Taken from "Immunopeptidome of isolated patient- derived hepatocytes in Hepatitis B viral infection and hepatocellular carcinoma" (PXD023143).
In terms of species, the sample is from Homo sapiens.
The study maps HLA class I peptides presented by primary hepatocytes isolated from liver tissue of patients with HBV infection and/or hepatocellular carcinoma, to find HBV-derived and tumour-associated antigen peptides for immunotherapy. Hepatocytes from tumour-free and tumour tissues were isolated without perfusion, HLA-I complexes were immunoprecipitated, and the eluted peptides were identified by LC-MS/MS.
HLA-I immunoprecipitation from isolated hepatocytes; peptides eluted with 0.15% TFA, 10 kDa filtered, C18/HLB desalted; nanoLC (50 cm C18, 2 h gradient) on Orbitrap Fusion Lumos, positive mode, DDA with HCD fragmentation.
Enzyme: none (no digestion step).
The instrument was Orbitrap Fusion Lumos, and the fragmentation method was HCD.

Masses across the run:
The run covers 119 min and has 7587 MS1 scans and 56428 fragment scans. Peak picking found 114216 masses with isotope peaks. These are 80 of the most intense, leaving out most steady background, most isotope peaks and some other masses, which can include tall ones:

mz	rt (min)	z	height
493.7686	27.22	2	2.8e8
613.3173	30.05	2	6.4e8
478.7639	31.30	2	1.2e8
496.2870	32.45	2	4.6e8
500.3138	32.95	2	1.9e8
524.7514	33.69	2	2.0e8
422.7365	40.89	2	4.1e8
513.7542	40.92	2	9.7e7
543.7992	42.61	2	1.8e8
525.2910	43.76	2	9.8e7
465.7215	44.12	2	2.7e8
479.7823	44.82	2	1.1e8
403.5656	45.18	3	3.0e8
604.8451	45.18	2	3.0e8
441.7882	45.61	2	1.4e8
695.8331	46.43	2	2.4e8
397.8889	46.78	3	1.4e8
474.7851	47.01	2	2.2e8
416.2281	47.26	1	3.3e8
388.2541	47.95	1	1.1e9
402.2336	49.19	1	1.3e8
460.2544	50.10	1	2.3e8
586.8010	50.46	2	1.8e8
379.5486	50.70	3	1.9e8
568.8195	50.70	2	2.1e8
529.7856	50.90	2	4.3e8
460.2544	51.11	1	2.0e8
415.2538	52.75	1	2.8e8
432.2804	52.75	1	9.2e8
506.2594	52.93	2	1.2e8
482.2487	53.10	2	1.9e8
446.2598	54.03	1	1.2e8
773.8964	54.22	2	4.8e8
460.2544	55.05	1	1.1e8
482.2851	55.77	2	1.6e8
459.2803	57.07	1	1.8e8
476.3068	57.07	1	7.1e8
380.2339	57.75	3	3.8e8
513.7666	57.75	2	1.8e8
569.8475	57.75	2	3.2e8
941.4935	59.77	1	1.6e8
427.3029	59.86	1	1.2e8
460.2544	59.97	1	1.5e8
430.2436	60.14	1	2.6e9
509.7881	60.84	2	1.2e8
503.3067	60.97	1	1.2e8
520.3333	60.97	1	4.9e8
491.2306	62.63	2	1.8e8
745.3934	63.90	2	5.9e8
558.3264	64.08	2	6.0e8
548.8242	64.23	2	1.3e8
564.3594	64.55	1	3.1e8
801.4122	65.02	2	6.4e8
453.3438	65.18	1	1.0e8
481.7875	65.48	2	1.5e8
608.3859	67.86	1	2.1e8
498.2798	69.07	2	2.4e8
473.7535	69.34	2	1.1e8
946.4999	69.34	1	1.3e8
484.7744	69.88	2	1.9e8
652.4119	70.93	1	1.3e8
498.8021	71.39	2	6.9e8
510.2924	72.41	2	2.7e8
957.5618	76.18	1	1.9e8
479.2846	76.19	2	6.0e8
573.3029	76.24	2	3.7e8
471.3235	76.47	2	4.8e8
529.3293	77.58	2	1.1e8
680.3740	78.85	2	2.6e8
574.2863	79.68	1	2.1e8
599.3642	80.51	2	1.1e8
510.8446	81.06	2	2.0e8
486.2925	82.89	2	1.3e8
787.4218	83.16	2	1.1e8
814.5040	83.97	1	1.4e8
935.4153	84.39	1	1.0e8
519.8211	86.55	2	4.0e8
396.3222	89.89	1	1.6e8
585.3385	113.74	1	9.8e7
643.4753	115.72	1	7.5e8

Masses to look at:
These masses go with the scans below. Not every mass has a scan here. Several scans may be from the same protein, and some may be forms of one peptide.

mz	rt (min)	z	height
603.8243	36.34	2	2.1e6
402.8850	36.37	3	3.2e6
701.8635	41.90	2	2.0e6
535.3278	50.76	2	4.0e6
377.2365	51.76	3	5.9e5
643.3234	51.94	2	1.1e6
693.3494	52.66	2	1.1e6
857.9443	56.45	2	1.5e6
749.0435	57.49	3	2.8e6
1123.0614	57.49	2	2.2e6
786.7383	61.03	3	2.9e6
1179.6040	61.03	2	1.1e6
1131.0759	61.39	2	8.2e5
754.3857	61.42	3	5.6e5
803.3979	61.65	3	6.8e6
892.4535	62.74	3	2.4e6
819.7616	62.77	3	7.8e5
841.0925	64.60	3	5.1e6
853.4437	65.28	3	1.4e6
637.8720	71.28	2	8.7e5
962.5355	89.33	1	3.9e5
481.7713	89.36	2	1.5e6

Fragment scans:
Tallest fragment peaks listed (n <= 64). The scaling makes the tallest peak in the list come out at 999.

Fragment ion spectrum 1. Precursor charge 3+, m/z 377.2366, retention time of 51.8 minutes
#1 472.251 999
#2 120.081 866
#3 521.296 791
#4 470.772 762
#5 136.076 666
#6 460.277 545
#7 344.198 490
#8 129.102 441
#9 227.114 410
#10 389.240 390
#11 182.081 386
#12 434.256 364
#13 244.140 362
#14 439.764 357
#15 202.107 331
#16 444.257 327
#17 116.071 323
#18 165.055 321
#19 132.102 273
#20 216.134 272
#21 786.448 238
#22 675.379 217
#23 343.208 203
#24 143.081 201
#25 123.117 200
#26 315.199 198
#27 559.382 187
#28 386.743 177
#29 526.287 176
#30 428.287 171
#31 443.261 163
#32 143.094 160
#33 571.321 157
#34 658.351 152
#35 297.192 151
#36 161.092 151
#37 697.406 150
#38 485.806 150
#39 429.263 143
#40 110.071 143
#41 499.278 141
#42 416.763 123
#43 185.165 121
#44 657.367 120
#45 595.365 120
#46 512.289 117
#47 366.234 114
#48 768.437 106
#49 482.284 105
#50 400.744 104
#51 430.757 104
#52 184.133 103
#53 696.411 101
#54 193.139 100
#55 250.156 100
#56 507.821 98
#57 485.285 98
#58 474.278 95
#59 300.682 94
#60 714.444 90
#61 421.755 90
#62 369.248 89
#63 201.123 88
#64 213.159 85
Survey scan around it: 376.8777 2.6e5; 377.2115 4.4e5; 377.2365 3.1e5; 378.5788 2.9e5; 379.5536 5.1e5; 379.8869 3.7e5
Candidates:
* SRVEVSKVLI | 99%
Protein: Carbamoyl-phosphate synthase [ammonia], mitochondrial (CPS1, P31327)
Explained peaks: y1 (132.10), y5 (559.38), b2 (244.14), b3 (343.21), b4 (472.25), b5 (571.32), b6 (658.35), b7 (786.45), b8²⁺ (443.26), b2-NH3 (227.11), b7-H2O (768.44), b8-H2O²⁺ (434.26), a4 (444.26), int. SKVL (428.29)

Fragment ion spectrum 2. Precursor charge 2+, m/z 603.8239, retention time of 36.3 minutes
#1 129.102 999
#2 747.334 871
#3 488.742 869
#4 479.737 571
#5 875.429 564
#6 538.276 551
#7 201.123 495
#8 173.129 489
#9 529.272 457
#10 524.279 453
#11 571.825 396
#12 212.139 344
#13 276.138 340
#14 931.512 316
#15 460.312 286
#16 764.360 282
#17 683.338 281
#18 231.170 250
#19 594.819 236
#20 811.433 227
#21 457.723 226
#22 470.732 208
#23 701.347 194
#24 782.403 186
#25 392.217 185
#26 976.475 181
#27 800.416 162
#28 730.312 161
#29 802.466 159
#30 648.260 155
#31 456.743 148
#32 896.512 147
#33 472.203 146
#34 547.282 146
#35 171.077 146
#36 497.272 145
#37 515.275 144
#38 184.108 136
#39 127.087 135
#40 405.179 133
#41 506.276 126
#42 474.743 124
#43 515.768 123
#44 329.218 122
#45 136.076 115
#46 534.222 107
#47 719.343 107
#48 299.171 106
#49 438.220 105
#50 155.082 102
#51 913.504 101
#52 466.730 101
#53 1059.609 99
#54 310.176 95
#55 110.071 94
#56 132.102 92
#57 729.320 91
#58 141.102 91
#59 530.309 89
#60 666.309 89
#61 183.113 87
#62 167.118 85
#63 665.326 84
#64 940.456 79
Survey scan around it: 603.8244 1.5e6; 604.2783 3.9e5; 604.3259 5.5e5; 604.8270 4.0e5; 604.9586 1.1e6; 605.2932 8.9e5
Candidates:
* M[Oxidation]KEENVKTVL | 99%
Protein: Carbamoyl-phosphate synthase [ammonia], mitochondrial (CPS1, P31327)
Explained peaks: y1 (132.10), y2 (231.17), y4 (460.31), y7 (802.47), y8 (931.51), y9 (1059.61), y9²⁺ (530.31), b2 (276.14), b3 (405.18), b4 (534.22), b5 (648.26), b6 (747.33), b7 (875.43), b7²⁺ (438.22), b8 (976.48), b8²⁺ (488.74), b9²⁺ (538.28), y8-H2O (913.50), b2-CH4SO (212.14), b6-CH4SO (683.34), b6-H2O (729.32), b6-NH3 (730.31), b7-CH4SO (811.43), b8-H2O²⁺ (479.74), b9-H2O²⁺ (529.27), a6 (719.34), precursor-CH4SO²⁺ (571.83), precursor-H2O²⁺ (594.82), int. TV-CO (173.13), int. TV-H2O (183.11), int. TV (201.12), int. VKT (329.22), int. EENV (472.20)

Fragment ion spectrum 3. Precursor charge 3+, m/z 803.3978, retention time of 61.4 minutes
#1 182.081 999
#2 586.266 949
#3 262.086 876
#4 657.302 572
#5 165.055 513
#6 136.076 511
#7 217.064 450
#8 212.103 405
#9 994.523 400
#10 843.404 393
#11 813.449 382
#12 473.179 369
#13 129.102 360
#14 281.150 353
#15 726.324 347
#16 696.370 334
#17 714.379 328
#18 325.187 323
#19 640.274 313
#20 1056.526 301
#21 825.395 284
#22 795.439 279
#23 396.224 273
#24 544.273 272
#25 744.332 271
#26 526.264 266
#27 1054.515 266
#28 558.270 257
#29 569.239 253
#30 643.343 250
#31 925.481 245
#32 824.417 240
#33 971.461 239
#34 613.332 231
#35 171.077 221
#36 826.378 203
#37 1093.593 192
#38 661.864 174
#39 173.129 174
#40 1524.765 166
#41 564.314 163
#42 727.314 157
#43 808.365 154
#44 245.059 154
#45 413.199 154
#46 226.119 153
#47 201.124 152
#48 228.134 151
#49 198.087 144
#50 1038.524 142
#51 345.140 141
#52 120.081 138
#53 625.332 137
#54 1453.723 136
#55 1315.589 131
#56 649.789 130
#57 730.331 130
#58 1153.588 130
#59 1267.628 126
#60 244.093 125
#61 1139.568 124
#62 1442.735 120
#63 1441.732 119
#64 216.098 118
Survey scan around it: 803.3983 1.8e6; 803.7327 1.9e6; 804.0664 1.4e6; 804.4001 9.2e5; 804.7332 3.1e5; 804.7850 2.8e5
Candidates:
* M[Oxidation]NPNIASVQTNEVGLKQADTVY | 99%
Protein: Carbamoyl-phosphate synthase [ammonia], mitochondrial (CPS1, P31327)
Explained peaks: y1 (182.08), y2 (281.15), y7 (824.42), y9 (994.52), y10 (1093.59), b2 (262.09), b4 (473.18), b5 (586.27), b6 (657.30), b7 (744.33), b8 (843.40), b9 (971.46), b12 (1315.59), b2-CH4SO (198.09), b2-NH3 (245.06), b5-NH3 (569.24), b6-NH3 (640.27), b7-H2O (726.32), b7-NH3 (727.31), b8-H2O (825.40), b8-NH3 (826.38), a5 (558.27), int. TV-CO (173.13), int. TV (201.12), int. NP (212.10), int. TN (216.10), int. NI (228.13), int. NE (244.09), int. PNI (325.19), int. TNE (345.14), int. PNIA (396.22), imm Y (136.08)

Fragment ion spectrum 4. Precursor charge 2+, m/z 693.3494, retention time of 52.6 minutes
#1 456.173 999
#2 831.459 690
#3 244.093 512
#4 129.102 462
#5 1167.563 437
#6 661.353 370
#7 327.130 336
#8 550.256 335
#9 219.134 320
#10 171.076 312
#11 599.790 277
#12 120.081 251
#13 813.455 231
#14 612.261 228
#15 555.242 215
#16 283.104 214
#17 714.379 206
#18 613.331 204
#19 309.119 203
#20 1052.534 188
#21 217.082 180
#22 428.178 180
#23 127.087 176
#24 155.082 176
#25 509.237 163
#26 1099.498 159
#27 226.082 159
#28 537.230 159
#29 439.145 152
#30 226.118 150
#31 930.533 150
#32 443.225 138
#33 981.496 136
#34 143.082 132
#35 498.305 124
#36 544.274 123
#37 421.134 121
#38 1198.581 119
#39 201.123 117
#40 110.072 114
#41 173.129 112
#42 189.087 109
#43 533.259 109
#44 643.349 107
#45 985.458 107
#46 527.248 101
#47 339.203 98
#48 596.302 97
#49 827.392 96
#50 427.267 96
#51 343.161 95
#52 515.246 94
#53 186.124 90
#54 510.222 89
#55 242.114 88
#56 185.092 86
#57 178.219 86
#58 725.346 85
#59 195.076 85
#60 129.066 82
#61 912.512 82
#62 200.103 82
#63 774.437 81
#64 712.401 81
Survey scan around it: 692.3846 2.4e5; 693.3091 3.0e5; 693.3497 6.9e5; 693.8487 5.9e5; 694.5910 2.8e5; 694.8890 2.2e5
Candidates:
* [Gln->pyro-Glu]-QTNEVGLKQADTV | 99%
Protein: Carbamoyl-phosphate synthase [ammonia], mitochondrial (CPS1, P31327)
Explained peaks: y2 (219.13), y5 (533.26), y6 (661.35), y7 (774.44), y8 (831.46), y9 (930.53), b3 (327.13), b4 (456.17), b5 (555.24), b6 (612.26), b7 (725.35), b9 (981.50), b10 (1052.53), b11 (1167.56), y2-H2O (201.12), y5-H2O (515.25), y6-H2O (643.35), y8-H2O (813.46), y9-H2O (912.51), b2-H2O (195.08), b3-H2O (309.12), b4-NH3 (439.15), b5-H2O (537.23), a2 (185.09), a4 (428.18), a5 (527.25), int. DT-CO (189.09), int. QA (200.10), int. DT (217.08), int. NE-H2O (226.08), int. NE (244.09), int. NEV (343.16), int. GLKQ (427.27), int. KQAD (443.23)

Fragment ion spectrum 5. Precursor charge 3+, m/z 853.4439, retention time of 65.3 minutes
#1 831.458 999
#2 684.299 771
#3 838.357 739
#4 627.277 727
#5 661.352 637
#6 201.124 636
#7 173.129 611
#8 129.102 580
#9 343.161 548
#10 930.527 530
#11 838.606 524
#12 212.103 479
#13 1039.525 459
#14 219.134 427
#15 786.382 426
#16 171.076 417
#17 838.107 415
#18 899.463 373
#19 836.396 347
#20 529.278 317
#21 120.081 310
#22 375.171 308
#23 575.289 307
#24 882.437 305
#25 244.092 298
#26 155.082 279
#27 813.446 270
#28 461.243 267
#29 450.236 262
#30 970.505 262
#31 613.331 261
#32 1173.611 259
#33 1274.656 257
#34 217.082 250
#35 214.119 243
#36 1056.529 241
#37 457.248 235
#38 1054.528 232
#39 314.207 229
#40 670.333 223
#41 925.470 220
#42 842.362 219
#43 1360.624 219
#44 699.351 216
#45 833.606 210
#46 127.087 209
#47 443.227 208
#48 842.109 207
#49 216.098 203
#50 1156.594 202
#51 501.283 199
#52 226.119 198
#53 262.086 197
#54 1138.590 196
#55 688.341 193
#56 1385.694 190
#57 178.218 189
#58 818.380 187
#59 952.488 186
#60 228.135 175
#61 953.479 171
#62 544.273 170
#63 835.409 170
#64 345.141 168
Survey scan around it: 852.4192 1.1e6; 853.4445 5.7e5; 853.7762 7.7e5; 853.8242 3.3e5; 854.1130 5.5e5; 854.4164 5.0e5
Compared with scan 4, this peptide measures about 1172.63 Da heavier. Recurring here: scan 4's y2, y6, y8 and y9.
Candidates:
* TVLM[Oxidation]NPNIASVQTNEVGLKQADTV | 99%
Protein: Carbamoyl-phosphate synthase [ammonia], mitochondrial (CPS1, P31327)
Explained peaks: y2 (219.13), y6 (661.35), y8 (831.46), y9 (930.53), y11 (1173.61), y12 (1274.66), b2 (201.12), b3 (314.21), b4 (461.24), b5 (575.29), b7 (786.38), b8 (899.46), b9 (970.51), b11 (1156.59), y8-H2O (813.45), y9-NH3²⁺ (457.25), b8-NH3 (882.44), b9-H2O (952.49), b9-NH3 (953.48), b10-H2O (1039.53), b11-H2O (1138.59), a2 (173.13), int. NP (212.10), int. TN (216.10), int. DT (217.08), int. NI (228.14), int. NE (244.09), int. M[Oxidation]N (262.09), int. NEV (343.16), int. TNE (345.14), int. LM[Oxidation]N (375.17), int. VQTN (443.23)

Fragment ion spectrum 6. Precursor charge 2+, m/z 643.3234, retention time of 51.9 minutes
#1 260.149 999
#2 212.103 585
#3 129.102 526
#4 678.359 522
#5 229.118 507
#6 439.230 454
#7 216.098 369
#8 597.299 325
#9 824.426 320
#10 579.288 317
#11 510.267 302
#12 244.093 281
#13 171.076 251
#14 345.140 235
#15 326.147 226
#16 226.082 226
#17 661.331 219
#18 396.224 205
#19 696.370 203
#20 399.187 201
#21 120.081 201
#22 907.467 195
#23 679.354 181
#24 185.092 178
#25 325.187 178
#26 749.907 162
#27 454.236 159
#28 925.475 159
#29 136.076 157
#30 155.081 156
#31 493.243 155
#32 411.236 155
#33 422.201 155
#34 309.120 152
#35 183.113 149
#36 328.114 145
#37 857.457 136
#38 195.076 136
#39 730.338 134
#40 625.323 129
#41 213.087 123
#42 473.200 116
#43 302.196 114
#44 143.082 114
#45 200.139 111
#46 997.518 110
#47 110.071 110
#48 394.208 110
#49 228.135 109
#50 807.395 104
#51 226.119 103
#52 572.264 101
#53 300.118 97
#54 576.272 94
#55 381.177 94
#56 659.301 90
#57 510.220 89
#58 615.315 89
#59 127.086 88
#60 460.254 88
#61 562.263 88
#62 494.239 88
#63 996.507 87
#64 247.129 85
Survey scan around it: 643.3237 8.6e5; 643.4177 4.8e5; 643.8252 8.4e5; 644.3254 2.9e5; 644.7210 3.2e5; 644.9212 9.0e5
Candidates:
* NPNIASVQTNEV | 99%
Protein: Carbamoyl-phosphate synthase [ammonia], mitochondrial (CPS1, P31327)
Explained peaks: y2 (247.13), b2 (212.10), b3 (326.15), b4 (439.23), b5 (510.27), b6 (597.30), b7 (696.37), b8 (824.43), b9 (925.48), y2-H2O (229.12), y5-H2O (572.26), b2-NH3 (195.08), b3-NH3 (309.12), b4-NH3 (422.20), b5-NH3 (493.24), b6-H2O (579.29), b7-H2O (678.36), b8-NH3 (807.40), b9-H2O (907.47), a4 (411.24), int. NI-CO (200.14), int. TN (216.10), int. NE-H2O (226.08), int. NI (228.14), int. NE (244.09), int. PNI (325.19), int. TNE (345.14), int. PNIA (396.22), int. QTNE (473.20)

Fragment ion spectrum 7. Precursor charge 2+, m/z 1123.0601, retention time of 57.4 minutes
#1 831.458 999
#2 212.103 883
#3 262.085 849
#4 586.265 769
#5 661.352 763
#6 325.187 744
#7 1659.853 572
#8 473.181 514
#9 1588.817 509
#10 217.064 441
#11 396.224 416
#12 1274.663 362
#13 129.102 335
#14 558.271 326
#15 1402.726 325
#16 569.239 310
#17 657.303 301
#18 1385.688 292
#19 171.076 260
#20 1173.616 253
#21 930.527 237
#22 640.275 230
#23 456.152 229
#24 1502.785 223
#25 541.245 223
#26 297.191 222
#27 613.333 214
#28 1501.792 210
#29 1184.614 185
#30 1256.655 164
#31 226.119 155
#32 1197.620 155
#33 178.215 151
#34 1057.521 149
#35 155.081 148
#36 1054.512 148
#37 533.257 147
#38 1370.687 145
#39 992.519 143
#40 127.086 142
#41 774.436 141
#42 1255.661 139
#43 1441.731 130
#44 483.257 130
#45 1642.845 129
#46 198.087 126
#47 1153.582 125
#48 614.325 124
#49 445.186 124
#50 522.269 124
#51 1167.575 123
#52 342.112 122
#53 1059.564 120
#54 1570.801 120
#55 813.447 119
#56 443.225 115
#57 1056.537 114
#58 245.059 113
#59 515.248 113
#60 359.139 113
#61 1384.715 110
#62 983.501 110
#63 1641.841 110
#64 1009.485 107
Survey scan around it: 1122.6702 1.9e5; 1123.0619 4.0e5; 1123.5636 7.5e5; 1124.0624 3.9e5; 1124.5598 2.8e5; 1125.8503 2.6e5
Compared with scan 3, this peptide measures about 163.07 Da lighter. The peaks in common include that scan's b2, b4, b5 and b6. Moved by the same mass: that scan's y7 to 661.35 (y6 here), y9 to 831.46 (y8 here), y10 to 930.53 (y9 here).
Candidates:
* M[Oxidation]NPNIASVQTNEVGLKQADTV | 99%
Protein: Carbamoyl-phosphate synthase [ammonia], mitochondrial (CPS1, P31327)
Explained peaks: y5 (533.26), y6 (661.35), y7 (774.44), y8 (831.46), y9 (930.53), y10 (1059.56), y11 (1173.62), y12 (1274.66), y13 (1402.73), y14 (1501.79), y15 (1588.82), y16 (1659.85), y19²⁺ (992.52), b2 (262.09), b3 (359.14), b4 (473.18), b5 (586.27), b6 (657.30), y5-H2O (515.25), y8-H2O (813.45), y12-H2O (1256.66), y13-H2O (1384.72), y13-NH3 (1385.69), y15-H2O (1570.80), y16-H2O (1641.84), b2-CH4SO (198.09), b2-NH3 (245.06), b3-NH3 (342.11), b4-NH3 (456.15), b5-CH4SO (522.27), b5-NH3 (569.24), b6-NH3 (640.28), a4 (445.19), a5 (558.27), int. NP (212.10), int. PNI (325.19), int. PNIA (396.22), int. VQTN (443.23), int. PNIAS (483.26), y14 13C (1502.79), y16-H2O 13C (1642.85)

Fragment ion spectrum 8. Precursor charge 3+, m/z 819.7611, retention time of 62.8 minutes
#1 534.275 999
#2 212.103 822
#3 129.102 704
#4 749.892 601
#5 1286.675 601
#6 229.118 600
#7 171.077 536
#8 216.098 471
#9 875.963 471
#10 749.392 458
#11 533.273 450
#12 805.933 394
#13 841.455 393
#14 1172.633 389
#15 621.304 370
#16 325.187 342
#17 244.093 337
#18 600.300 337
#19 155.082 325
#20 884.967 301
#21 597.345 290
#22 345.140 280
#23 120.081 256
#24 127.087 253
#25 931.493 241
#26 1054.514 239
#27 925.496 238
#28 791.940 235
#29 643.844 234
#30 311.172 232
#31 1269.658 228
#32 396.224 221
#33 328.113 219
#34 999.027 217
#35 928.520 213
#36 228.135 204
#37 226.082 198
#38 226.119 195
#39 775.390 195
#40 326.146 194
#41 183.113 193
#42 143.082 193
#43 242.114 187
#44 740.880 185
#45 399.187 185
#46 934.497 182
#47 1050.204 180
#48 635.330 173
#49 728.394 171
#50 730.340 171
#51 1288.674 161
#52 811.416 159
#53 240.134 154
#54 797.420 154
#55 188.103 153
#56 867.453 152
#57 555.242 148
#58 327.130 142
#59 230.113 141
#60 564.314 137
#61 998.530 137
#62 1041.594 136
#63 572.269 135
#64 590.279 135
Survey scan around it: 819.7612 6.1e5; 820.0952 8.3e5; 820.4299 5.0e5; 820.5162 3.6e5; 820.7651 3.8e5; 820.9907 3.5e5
Candidates:
* KEENVKTVLMNPNIASVQTNEV | 99%
Protein: Carbamoyl-phosphate synthase [ammonia], mitochondrial (CPS1, P31327)
Explained peaks: y5 (590.28), b5 (600.30), b6 (728.39), b9 (1041.59), b10 (1172.63), b11 (1286.68), b11²⁺ (643.84), b13²⁺ (749.39), b14²⁺ (805.93), b15²⁺ (841.46), b16²⁺ (884.97), b17²⁺ (934.50), b18²⁺ (998.53), y2-H2O (229.12), y5-H2O (572.27), b2-H2O (240.13), b4-H2O²⁺ (242.11), b11-NH3 (1269.66), b11-NH3²⁺ (635.33), b13-NH3²⁺ (740.88), b14-NH3²⁺ (797.42), b16-H2O²⁺ (875.96), b17-H2O²⁺ (925.50), int. PNI (325.19), int. NPN (326.15), int. TNE-H2O (327.13), int. TNE (345.14), int. PNIA (396.22), b13²⁺ 13C (749.89), b18²⁺ 13C (999.03)

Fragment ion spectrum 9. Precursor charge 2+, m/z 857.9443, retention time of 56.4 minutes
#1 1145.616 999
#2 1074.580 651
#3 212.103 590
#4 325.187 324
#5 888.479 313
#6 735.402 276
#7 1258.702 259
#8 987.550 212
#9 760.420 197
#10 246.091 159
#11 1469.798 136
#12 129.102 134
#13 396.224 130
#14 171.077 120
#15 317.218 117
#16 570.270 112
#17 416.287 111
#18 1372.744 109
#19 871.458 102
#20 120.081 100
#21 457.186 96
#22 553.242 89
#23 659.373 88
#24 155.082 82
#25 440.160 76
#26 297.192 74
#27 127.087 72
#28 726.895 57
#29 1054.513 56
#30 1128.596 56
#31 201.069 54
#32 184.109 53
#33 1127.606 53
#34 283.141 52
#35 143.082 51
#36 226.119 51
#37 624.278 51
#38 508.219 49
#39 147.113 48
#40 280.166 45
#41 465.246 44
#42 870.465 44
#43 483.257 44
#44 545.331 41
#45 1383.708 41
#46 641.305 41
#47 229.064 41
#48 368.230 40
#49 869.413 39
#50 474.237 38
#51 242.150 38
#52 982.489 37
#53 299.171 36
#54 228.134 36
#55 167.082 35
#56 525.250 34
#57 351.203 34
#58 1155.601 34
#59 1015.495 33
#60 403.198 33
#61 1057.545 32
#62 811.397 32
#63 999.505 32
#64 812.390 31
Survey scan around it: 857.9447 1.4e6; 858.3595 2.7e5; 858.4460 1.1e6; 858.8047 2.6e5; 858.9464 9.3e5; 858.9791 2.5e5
Candidates:
* MNPNIASVQTNEVGLK | 99%
Protein: Carbamoyl-phosphate synthase [ammonia], mitochondrial (CPS1, P31327)
Explained peaks: y1 (147.11), y3 (317.22), y4 (416.29), y5 (545.33), y6 (659.37), y7 (760.42), y8 (888.48), y9 (987.55), y10 (1074.58), y11 (1145.62), y12 (1258.70), y13 (1372.74), y14 (1469.80), y14²⁺ (735.40), b2 (246.09), b4 (457.19), b5 (570.27), b6 (641.31), y1-H2O (129.10), y8-H2O (870.47), y8-NH3 (871.46), y10-NH3 (1057.55), y11-H2O (1127.61), y11-NH3 (1128.60), y14-NH3²⁺ (726.90), b2-NH3 (229.06), b4-NH3 (440.16), b5-NH3 (553.24), b6-NH3 (624.28), int. NP-CO (184.11), int. NP (212.10), int. NI (228.13), int. NIA (299.17), int. PNI (325.19), int. PNIA (396.22), int. PNIAS (483.26)

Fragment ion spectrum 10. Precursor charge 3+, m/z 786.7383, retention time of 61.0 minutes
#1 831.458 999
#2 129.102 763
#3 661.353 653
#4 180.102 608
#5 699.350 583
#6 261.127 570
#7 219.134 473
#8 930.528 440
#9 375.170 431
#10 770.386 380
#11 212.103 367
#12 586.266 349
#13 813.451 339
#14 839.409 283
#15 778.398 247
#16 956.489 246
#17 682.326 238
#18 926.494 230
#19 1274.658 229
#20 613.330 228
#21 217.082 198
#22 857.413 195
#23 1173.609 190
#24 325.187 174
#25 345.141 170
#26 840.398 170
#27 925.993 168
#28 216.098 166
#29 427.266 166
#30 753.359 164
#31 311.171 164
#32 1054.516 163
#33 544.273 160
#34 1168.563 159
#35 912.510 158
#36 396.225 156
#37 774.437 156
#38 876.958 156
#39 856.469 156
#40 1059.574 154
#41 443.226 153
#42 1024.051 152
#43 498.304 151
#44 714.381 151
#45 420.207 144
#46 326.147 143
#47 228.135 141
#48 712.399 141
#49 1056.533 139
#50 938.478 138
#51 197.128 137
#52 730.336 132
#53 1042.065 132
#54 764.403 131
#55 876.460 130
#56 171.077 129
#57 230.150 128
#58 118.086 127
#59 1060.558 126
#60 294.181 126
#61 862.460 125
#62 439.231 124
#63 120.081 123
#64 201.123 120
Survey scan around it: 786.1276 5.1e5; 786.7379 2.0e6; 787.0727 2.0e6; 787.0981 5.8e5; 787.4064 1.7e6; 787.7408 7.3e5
Against scan 7, the neutral mass is about 113.09 Da heavier. The peaks in common include scan 7's y6, y7, y8, y9, y10, y11 and y12. Moved by the same mass: scan 7's b2 to 375.17 (b3 here), b4 to 586.27 (b5 here), b5 to 699.35 (b6 here), b6 to 770.39 (b7 here).
Candidates:
* LM[Oxidation]NPNIASVQTNEVGLKQADTV | 99%
Protein: Carbamoyl-phosphate synthase [ammonia], mitochondrial (CPS1, P31327)
Explained peaks: y1 (118.09), y2 (219.13), y6 (661.35), y7 (774.44), y8 (831.46), y9 (930.53), y10 (1059.57), y11 (1173.61), y12 (1274.66), b2 (261.13), b3 (375.17), b5 (586.27), b6 (699.35), b7 (770.39), b8 (857.41), b9 (956.49), y2-H2O (201.12), y8-H2O (813.45), y9-H2O (912.51), b2-CH4SO (197.13), b3-CH4SO (311.17), b6-NH3 (682.33), b7-NH3 (753.36), b8-H2O (839.41), b8-NH3 (840.40), b9-H2O (938.48), b11-NH3 (1168.56), int. NP (212.10), int. TN (216.10), int. DT (217.08), int. NI (228.14), int. PNI (325.19), int. NPN (326.15), int. TNE (345.14), int. PNIA (396.23), int. GLKQ (427.27), int. NPNI (439.23), int. VQTN (443.23)

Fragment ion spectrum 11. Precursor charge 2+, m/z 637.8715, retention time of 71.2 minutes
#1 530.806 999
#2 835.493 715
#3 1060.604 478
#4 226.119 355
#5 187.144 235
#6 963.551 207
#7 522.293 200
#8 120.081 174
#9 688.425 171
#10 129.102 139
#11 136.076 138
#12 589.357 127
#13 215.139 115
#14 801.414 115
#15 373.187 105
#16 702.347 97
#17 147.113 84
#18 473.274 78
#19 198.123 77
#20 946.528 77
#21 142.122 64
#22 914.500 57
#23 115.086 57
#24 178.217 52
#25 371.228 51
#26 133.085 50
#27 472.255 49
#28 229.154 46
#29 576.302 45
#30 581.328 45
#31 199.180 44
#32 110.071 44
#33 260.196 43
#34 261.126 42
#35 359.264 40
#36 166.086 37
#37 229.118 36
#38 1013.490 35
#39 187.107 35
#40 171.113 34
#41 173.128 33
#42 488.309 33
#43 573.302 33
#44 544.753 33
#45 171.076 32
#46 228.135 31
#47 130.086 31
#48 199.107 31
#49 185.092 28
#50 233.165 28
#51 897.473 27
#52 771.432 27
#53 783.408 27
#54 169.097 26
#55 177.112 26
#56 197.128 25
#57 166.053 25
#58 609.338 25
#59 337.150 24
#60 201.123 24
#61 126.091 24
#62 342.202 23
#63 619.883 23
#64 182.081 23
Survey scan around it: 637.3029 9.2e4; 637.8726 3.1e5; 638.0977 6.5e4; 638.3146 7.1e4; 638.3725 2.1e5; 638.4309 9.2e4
Candidates:
* ITPQFVTEVIK | 99%
Protein: Carbamoyl-phosphate synthase [ammonia], mitochondrial (CPS1, P31327)
Explained peaks: y1 (147.11), y2 (260.20), y3 (359.26), y4 (488.31), y5 (589.36), y6 (688.43), y7 (835.49), y8 (963.55), y9 (1060.60), y9²⁺ (530.81), y10²⁺ (581.33), b2 (215.14), y1-H2O (129.10), y1-NH3 (130.09), y8-NH3 (946.53), y8-H2O²⁺ (473.27), y9-NH3²⁺ (522.29), b2-H2O (197.13), a2 (187.14), int. TP-CO (171.11), int. VT-CO (173.13), int. PQ-CO (198.12), int. TP (199.11), int. VT (201.12), int. PQ (226.12), int. EV (229.12), int. EVI (342.20), int. PQF (373.19), int. PQFV (472.26), int. PQFVT (573.30), int. PQFVTE (702.35), imm F (120.08)

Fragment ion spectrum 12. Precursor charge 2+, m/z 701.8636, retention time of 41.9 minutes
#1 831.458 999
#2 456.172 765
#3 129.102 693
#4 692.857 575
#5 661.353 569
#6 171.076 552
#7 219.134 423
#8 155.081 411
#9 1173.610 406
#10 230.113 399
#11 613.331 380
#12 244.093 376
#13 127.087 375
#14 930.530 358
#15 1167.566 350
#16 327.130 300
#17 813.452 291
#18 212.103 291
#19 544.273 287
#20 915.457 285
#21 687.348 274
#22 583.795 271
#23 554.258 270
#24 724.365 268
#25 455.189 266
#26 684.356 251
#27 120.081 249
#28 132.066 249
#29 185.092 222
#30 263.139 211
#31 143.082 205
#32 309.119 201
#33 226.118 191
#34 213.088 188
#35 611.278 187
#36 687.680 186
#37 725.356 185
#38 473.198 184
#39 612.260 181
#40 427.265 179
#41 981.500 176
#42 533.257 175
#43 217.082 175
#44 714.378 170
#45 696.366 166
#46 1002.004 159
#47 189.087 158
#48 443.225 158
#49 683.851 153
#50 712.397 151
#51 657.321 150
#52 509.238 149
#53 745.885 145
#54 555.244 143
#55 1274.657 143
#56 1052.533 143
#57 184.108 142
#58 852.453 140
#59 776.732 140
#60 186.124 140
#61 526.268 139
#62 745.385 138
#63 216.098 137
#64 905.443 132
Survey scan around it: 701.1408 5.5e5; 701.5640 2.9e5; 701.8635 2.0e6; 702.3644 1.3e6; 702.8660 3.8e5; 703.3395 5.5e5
Against scan 4, the neutral mass is about 17.03 Da heavier. Recurring here: that scan's y2, y5, y6, y8 and y9. Moved by the same mass: scan 4's b4 to 473.20.
Candidates:
* QTNEVGLKQADTV | 99%
Protein: Carbamoyl-phosphate synthase [ammonia], mitochondrial (CPS1, P31327)
Explained peaks: y2 (219.13), y5 (533.26), y6 (661.35), y8 (831.46), y9 (930.53), y11 (1173.61), y12 (1274.66), b2 (230.11), b4 (473.20), y8-H2O (813.45), b2-H2O (212.10), b2-NH3 (213.09), b3-NH3 (327.13), b4-H2O (455.19), b4-NH3 (456.17), b5-H2O (554.26), b5-NH3 (555.24), b6-H2O (611.28), b6-NH3 (612.26), b7-H2O (724.37), b8-H2O (852.45), b9-NH3 (981.50), b10-NH3 (1052.53), b11-NH3 (1167.57), b11-H2O²⁺ (583.80), precursor-H2O²⁺ (692.86), int. DT-CO (189.09), int. TN (216.10), int. DT (217.08), int. NE (244.09), int. GLKQ (427.27), int. KQAD (443.23)

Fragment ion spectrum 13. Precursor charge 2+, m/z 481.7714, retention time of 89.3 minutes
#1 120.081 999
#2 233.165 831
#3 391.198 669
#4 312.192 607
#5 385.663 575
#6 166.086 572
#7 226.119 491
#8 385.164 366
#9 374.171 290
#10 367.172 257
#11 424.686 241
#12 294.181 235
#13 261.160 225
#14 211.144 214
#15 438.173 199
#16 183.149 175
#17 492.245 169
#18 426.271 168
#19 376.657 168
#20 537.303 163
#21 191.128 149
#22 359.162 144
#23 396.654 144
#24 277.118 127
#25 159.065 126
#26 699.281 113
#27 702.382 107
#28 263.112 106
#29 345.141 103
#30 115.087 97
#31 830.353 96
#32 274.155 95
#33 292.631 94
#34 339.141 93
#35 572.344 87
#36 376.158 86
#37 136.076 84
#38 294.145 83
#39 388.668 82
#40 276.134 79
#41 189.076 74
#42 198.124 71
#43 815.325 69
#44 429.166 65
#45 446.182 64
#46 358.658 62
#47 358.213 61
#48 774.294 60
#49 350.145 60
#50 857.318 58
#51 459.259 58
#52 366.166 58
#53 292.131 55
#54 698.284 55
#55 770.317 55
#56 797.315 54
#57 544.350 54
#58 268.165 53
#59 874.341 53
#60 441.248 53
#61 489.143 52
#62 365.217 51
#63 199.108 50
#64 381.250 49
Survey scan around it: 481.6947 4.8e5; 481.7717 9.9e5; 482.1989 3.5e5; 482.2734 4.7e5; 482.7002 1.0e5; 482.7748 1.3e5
Candidates:
* FLPITPQF | 99%
Protein: Carbamoyl-phosphate synthase [ammonia], mitochondrial (CPS1, P31327)
Explained peaks: y1 (166.09), y2 (294.15), y3 (391.20), y4 (492.25), y6 (702.38), b2 (261.16), b3 (358.21), b5 (572.34), y2-H2O (276.13), y2-NH3 (277.12), y3-NH3 (374.17), a2 (233.17), a5 (544.35), int. PIT-H2O (294.18), int. PIT (312.19), int. PITPQ (537.30), imm F (120.08)

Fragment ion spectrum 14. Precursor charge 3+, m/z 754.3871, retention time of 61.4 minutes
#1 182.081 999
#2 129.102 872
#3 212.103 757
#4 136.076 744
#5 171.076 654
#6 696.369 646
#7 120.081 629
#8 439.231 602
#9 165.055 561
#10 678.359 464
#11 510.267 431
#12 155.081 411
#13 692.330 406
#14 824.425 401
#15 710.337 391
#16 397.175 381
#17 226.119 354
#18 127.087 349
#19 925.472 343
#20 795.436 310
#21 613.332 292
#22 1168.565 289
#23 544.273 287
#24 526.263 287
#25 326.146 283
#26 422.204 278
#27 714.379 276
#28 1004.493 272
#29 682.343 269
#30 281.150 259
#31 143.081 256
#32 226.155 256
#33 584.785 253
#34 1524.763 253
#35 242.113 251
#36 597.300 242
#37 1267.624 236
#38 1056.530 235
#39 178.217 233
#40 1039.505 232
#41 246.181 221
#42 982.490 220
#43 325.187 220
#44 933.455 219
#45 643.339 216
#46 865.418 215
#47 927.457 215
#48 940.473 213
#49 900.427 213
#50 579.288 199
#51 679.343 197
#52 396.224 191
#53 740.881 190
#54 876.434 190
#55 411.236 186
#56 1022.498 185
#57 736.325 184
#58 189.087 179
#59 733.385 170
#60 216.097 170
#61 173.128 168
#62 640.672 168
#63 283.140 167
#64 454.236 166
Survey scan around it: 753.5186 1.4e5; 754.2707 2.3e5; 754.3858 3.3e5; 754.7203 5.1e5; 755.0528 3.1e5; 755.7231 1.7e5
Compared with scan 6, the neutral mass is about 975.51 Da heavier. The peaks in common include that scan's b2, b3, b4, b5, b6, b7, b8 and b9.
Candidates:
* NPNIASVQTNEVGLKQADTVY | 99%
Protein: Carbamoyl-phosphate synthase [ammonia], mitochondrial (CPS1, P31327)
Explained peaks: y1 (182.08), y2 (281.15), y16²⁺ (876.43), b2 (212.10), b3 (326.15), b4 (439.23), b5 (510.27), b6 (597.30), b7 (696.37), b8 (824.43), b9 (925.47), b10 (1039.51), b11 (1168.57), b12 (1267.62), b18²⁺ (940.47), b4-NH3 (422.20), b6-H2O (579.29), b7-H2O (678.36), b7-NH3 (679.34), b10-NH3 (1022.50), b19-NH3²⁺ (982.49), a4 (411.24), int. TN (216.10), int. PNI (325.19), int. PNIA (396.22), imm Y (136.08)

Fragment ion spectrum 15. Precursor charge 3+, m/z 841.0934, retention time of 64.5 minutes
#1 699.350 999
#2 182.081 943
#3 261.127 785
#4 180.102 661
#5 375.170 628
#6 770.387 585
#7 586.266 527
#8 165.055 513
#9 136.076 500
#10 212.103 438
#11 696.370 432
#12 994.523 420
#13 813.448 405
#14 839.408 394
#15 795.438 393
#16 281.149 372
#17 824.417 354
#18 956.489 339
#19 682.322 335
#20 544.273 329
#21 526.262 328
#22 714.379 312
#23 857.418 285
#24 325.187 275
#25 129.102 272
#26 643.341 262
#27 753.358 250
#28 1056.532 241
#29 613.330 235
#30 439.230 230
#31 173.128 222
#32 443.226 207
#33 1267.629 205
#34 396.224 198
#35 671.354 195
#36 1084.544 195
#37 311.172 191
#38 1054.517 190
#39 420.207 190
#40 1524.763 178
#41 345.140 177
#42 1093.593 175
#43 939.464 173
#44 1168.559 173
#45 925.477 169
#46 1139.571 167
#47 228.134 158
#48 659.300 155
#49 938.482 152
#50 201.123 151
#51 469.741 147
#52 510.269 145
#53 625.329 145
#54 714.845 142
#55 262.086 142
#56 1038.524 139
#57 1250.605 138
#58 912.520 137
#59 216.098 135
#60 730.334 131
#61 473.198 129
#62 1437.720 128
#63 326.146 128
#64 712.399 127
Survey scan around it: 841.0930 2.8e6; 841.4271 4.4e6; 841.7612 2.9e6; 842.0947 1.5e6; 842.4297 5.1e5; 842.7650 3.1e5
Relative to scan 3, the neutral mass is about 113.09 Da heavier. Recurring here: scan 3's y1, y2, y7, y9 and y10. Shifted by that mass: that scan's b2 to 375.17 (b3 here), b4 to 586.27 (b5 here), b5 to 699.35 (b6 here), b6 to 770.39 (b7 here), b7 to 857.42 (b8 here).
Candidates:
* LM[Oxidation]NPNIASVQTNEVGLKQADTVY | 99%
Protein: Carbamoyl-phosphate synthase [ammonia], mitochondrial (CPS1, P31327)
Explained peaks: y1 (182.08), y2 (281.15), y7 (824.42), y9 (994.52), y10 (1093.59), y13 (1437.72), b2 (261.13), b3 (375.17), b5 (586.27), b6 (699.35), b7 (770.39), b8 (857.42), b9 (956.49), b10 (1084.54), b3-CH4SO (311.17), b6-NH3 (682.32), b7-NH3 (753.36), b8-H2O (839.41), b9-H2O (938.48), b9-NH3 (939.46), b11-NH3 (1168.56), a6 (671.35), int. TV-CO (173.13), int. TV (201.12), int. NP (212.10), int. TN (216.10), int. NI (228.13), int. M[Oxidation]N (262.09), int. PNI (325.19), int. NPN (326.15), int. TNE (345.14), int. PNIA (396.22), int. NPNI (439.23), int. VQTN (443.23), int. QTNE (473.20), imm Y (136.08)

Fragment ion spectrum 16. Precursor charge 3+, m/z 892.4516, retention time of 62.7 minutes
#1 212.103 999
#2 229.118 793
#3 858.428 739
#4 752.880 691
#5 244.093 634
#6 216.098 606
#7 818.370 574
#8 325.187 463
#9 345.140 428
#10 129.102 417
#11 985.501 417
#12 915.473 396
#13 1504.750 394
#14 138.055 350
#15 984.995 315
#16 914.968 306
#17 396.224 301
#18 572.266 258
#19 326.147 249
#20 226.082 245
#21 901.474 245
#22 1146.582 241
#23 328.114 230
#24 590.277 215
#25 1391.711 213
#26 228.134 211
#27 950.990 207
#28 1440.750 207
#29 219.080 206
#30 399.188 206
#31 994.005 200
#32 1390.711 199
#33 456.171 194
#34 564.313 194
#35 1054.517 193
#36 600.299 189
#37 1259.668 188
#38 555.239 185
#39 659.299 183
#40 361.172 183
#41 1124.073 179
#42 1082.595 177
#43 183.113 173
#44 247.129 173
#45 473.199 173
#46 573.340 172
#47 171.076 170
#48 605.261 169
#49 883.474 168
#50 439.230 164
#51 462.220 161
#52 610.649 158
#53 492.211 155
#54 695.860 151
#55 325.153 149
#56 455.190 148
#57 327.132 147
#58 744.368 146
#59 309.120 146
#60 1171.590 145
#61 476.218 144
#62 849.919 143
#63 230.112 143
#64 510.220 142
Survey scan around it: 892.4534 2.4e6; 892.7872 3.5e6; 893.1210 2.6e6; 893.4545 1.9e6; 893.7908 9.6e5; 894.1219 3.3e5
Compared with scan 8, this peptide measures about 218.07 Da heavier. Shared peaks include scan 8's y5. Shifted by that mass, divided by the ion's charge: scan 8's b5 to 818.37 (b7 here), b9 to 1259.67 (b11 here), b10 to 1390.71 (b12 here), b11 to 1504.75 (b13 here), b11²⁺ to 752.88 (b13²⁺ here).
Candidates:
* AM[Oxidation]KEENVKTVLMNPNIASVQTNEV | 99%
Protein: Carbamoyl-phosphate synthase [ammonia], mitochondrial (CPS1, P31327)
Explained peaks: y2 (247.13), y3 (361.17), y4 (462.22), y5 (590.28), y11 (1171.59), b2 (219.08), b4 (476.22), b5 (605.26), b7 (818.37), b10 (1146.58), b11 (1259.67), b12 (1390.71), b12²⁺ (695.86), b13 (1504.75), b13²⁺ (752.88), b15²⁺ (858.43), b16²⁺ (914.97), b18²⁺ (994.01), y2-H2O (229.12), y5-H2O (572.27), b13-CH4SO (1440.75), b13-NH3²⁺ (744.37), b15-NH3²⁺ (849.92), b18-H2O²⁺ (985.00), int. NP (212.10), int. TN (216.10), int. EN-H2O (226.08), int. NI (228.13), int. QT (230.11), int. EN (244.09), int. PNI (325.19), int. NPN (326.15), int. TNE-H2O (327.13), int. TNE (345.14), int. PNIA (396.22), int. NPNI (439.23), int. QTNE (473.20), b16²⁺ 13C (915.47), b18-H2O²⁺ 13C (985.50), b12 13C (1391.71)

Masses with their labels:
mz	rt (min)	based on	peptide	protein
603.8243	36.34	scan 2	M[Oxidation]KEENVKTVL	CPS1
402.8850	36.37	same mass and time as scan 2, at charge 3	M[Oxidation]KEENVKTVL	CPS1
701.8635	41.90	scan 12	QTNEVGLKQADTV	CPS1
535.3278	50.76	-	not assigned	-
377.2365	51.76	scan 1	SRVEVSKVLI	CPS1
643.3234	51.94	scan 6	NPNIASVQTNEV	CPS1
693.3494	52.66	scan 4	[Gln->pyro-Glu]-QTNEVGLKQADTV	CPS1
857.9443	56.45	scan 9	MNPNIASVQTNEVGLK	CPS1
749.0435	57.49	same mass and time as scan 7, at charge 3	M[Oxidation]NPNIASVQTNEVGLKQADTV	CPS1
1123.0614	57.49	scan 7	M[Oxidation]NPNIASVQTNEVGLKQADTV	CPS1
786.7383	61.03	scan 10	LM[Oxidation]NPNIASVQTNEVGLKQADTV	CPS1
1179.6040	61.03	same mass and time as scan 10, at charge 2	LM[Oxidation]NPNIASVQTNEVGLKQADTV	CPS1
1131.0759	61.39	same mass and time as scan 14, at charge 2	NPNIASVQTNEVGLKQADTVY	CPS1
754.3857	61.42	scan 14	NPNIASVQTNEVGLKQADTVY	CPS1
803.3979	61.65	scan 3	M[Oxidation]NPNIASVQTNEVGLKQADTVY	CPS1
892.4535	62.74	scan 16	AM[Oxidation]KEENVKTVLMNPNIASVQTNEV	CPS1
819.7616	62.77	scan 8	KEENVKTVLMNPNIASVQTNEV	CPS1
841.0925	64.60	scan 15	LM[Oxidation]NPNIASVQTNEVGLKQADTVY	CPS1
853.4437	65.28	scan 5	TVLM[Oxidation]NPNIASVQTNEVGLKQADTV	CPS1
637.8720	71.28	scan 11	ITPQFVTEVIK	CPS1
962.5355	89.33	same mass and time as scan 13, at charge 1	FLPITPQF	CPS1
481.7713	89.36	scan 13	FLPITPQF	CPS1

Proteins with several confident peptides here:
- Scans 1, 2, 3, 4, 5, 6, 7, 8, 9, 10, 11, 12, 13, 14, 15 and 16: 15 peptides of Carbamoyl-phosphate synthase [ammonia], mitochondrial (CPS1, P31327). These scans cover residues 418-427 and 451-497 of its 1500 residues.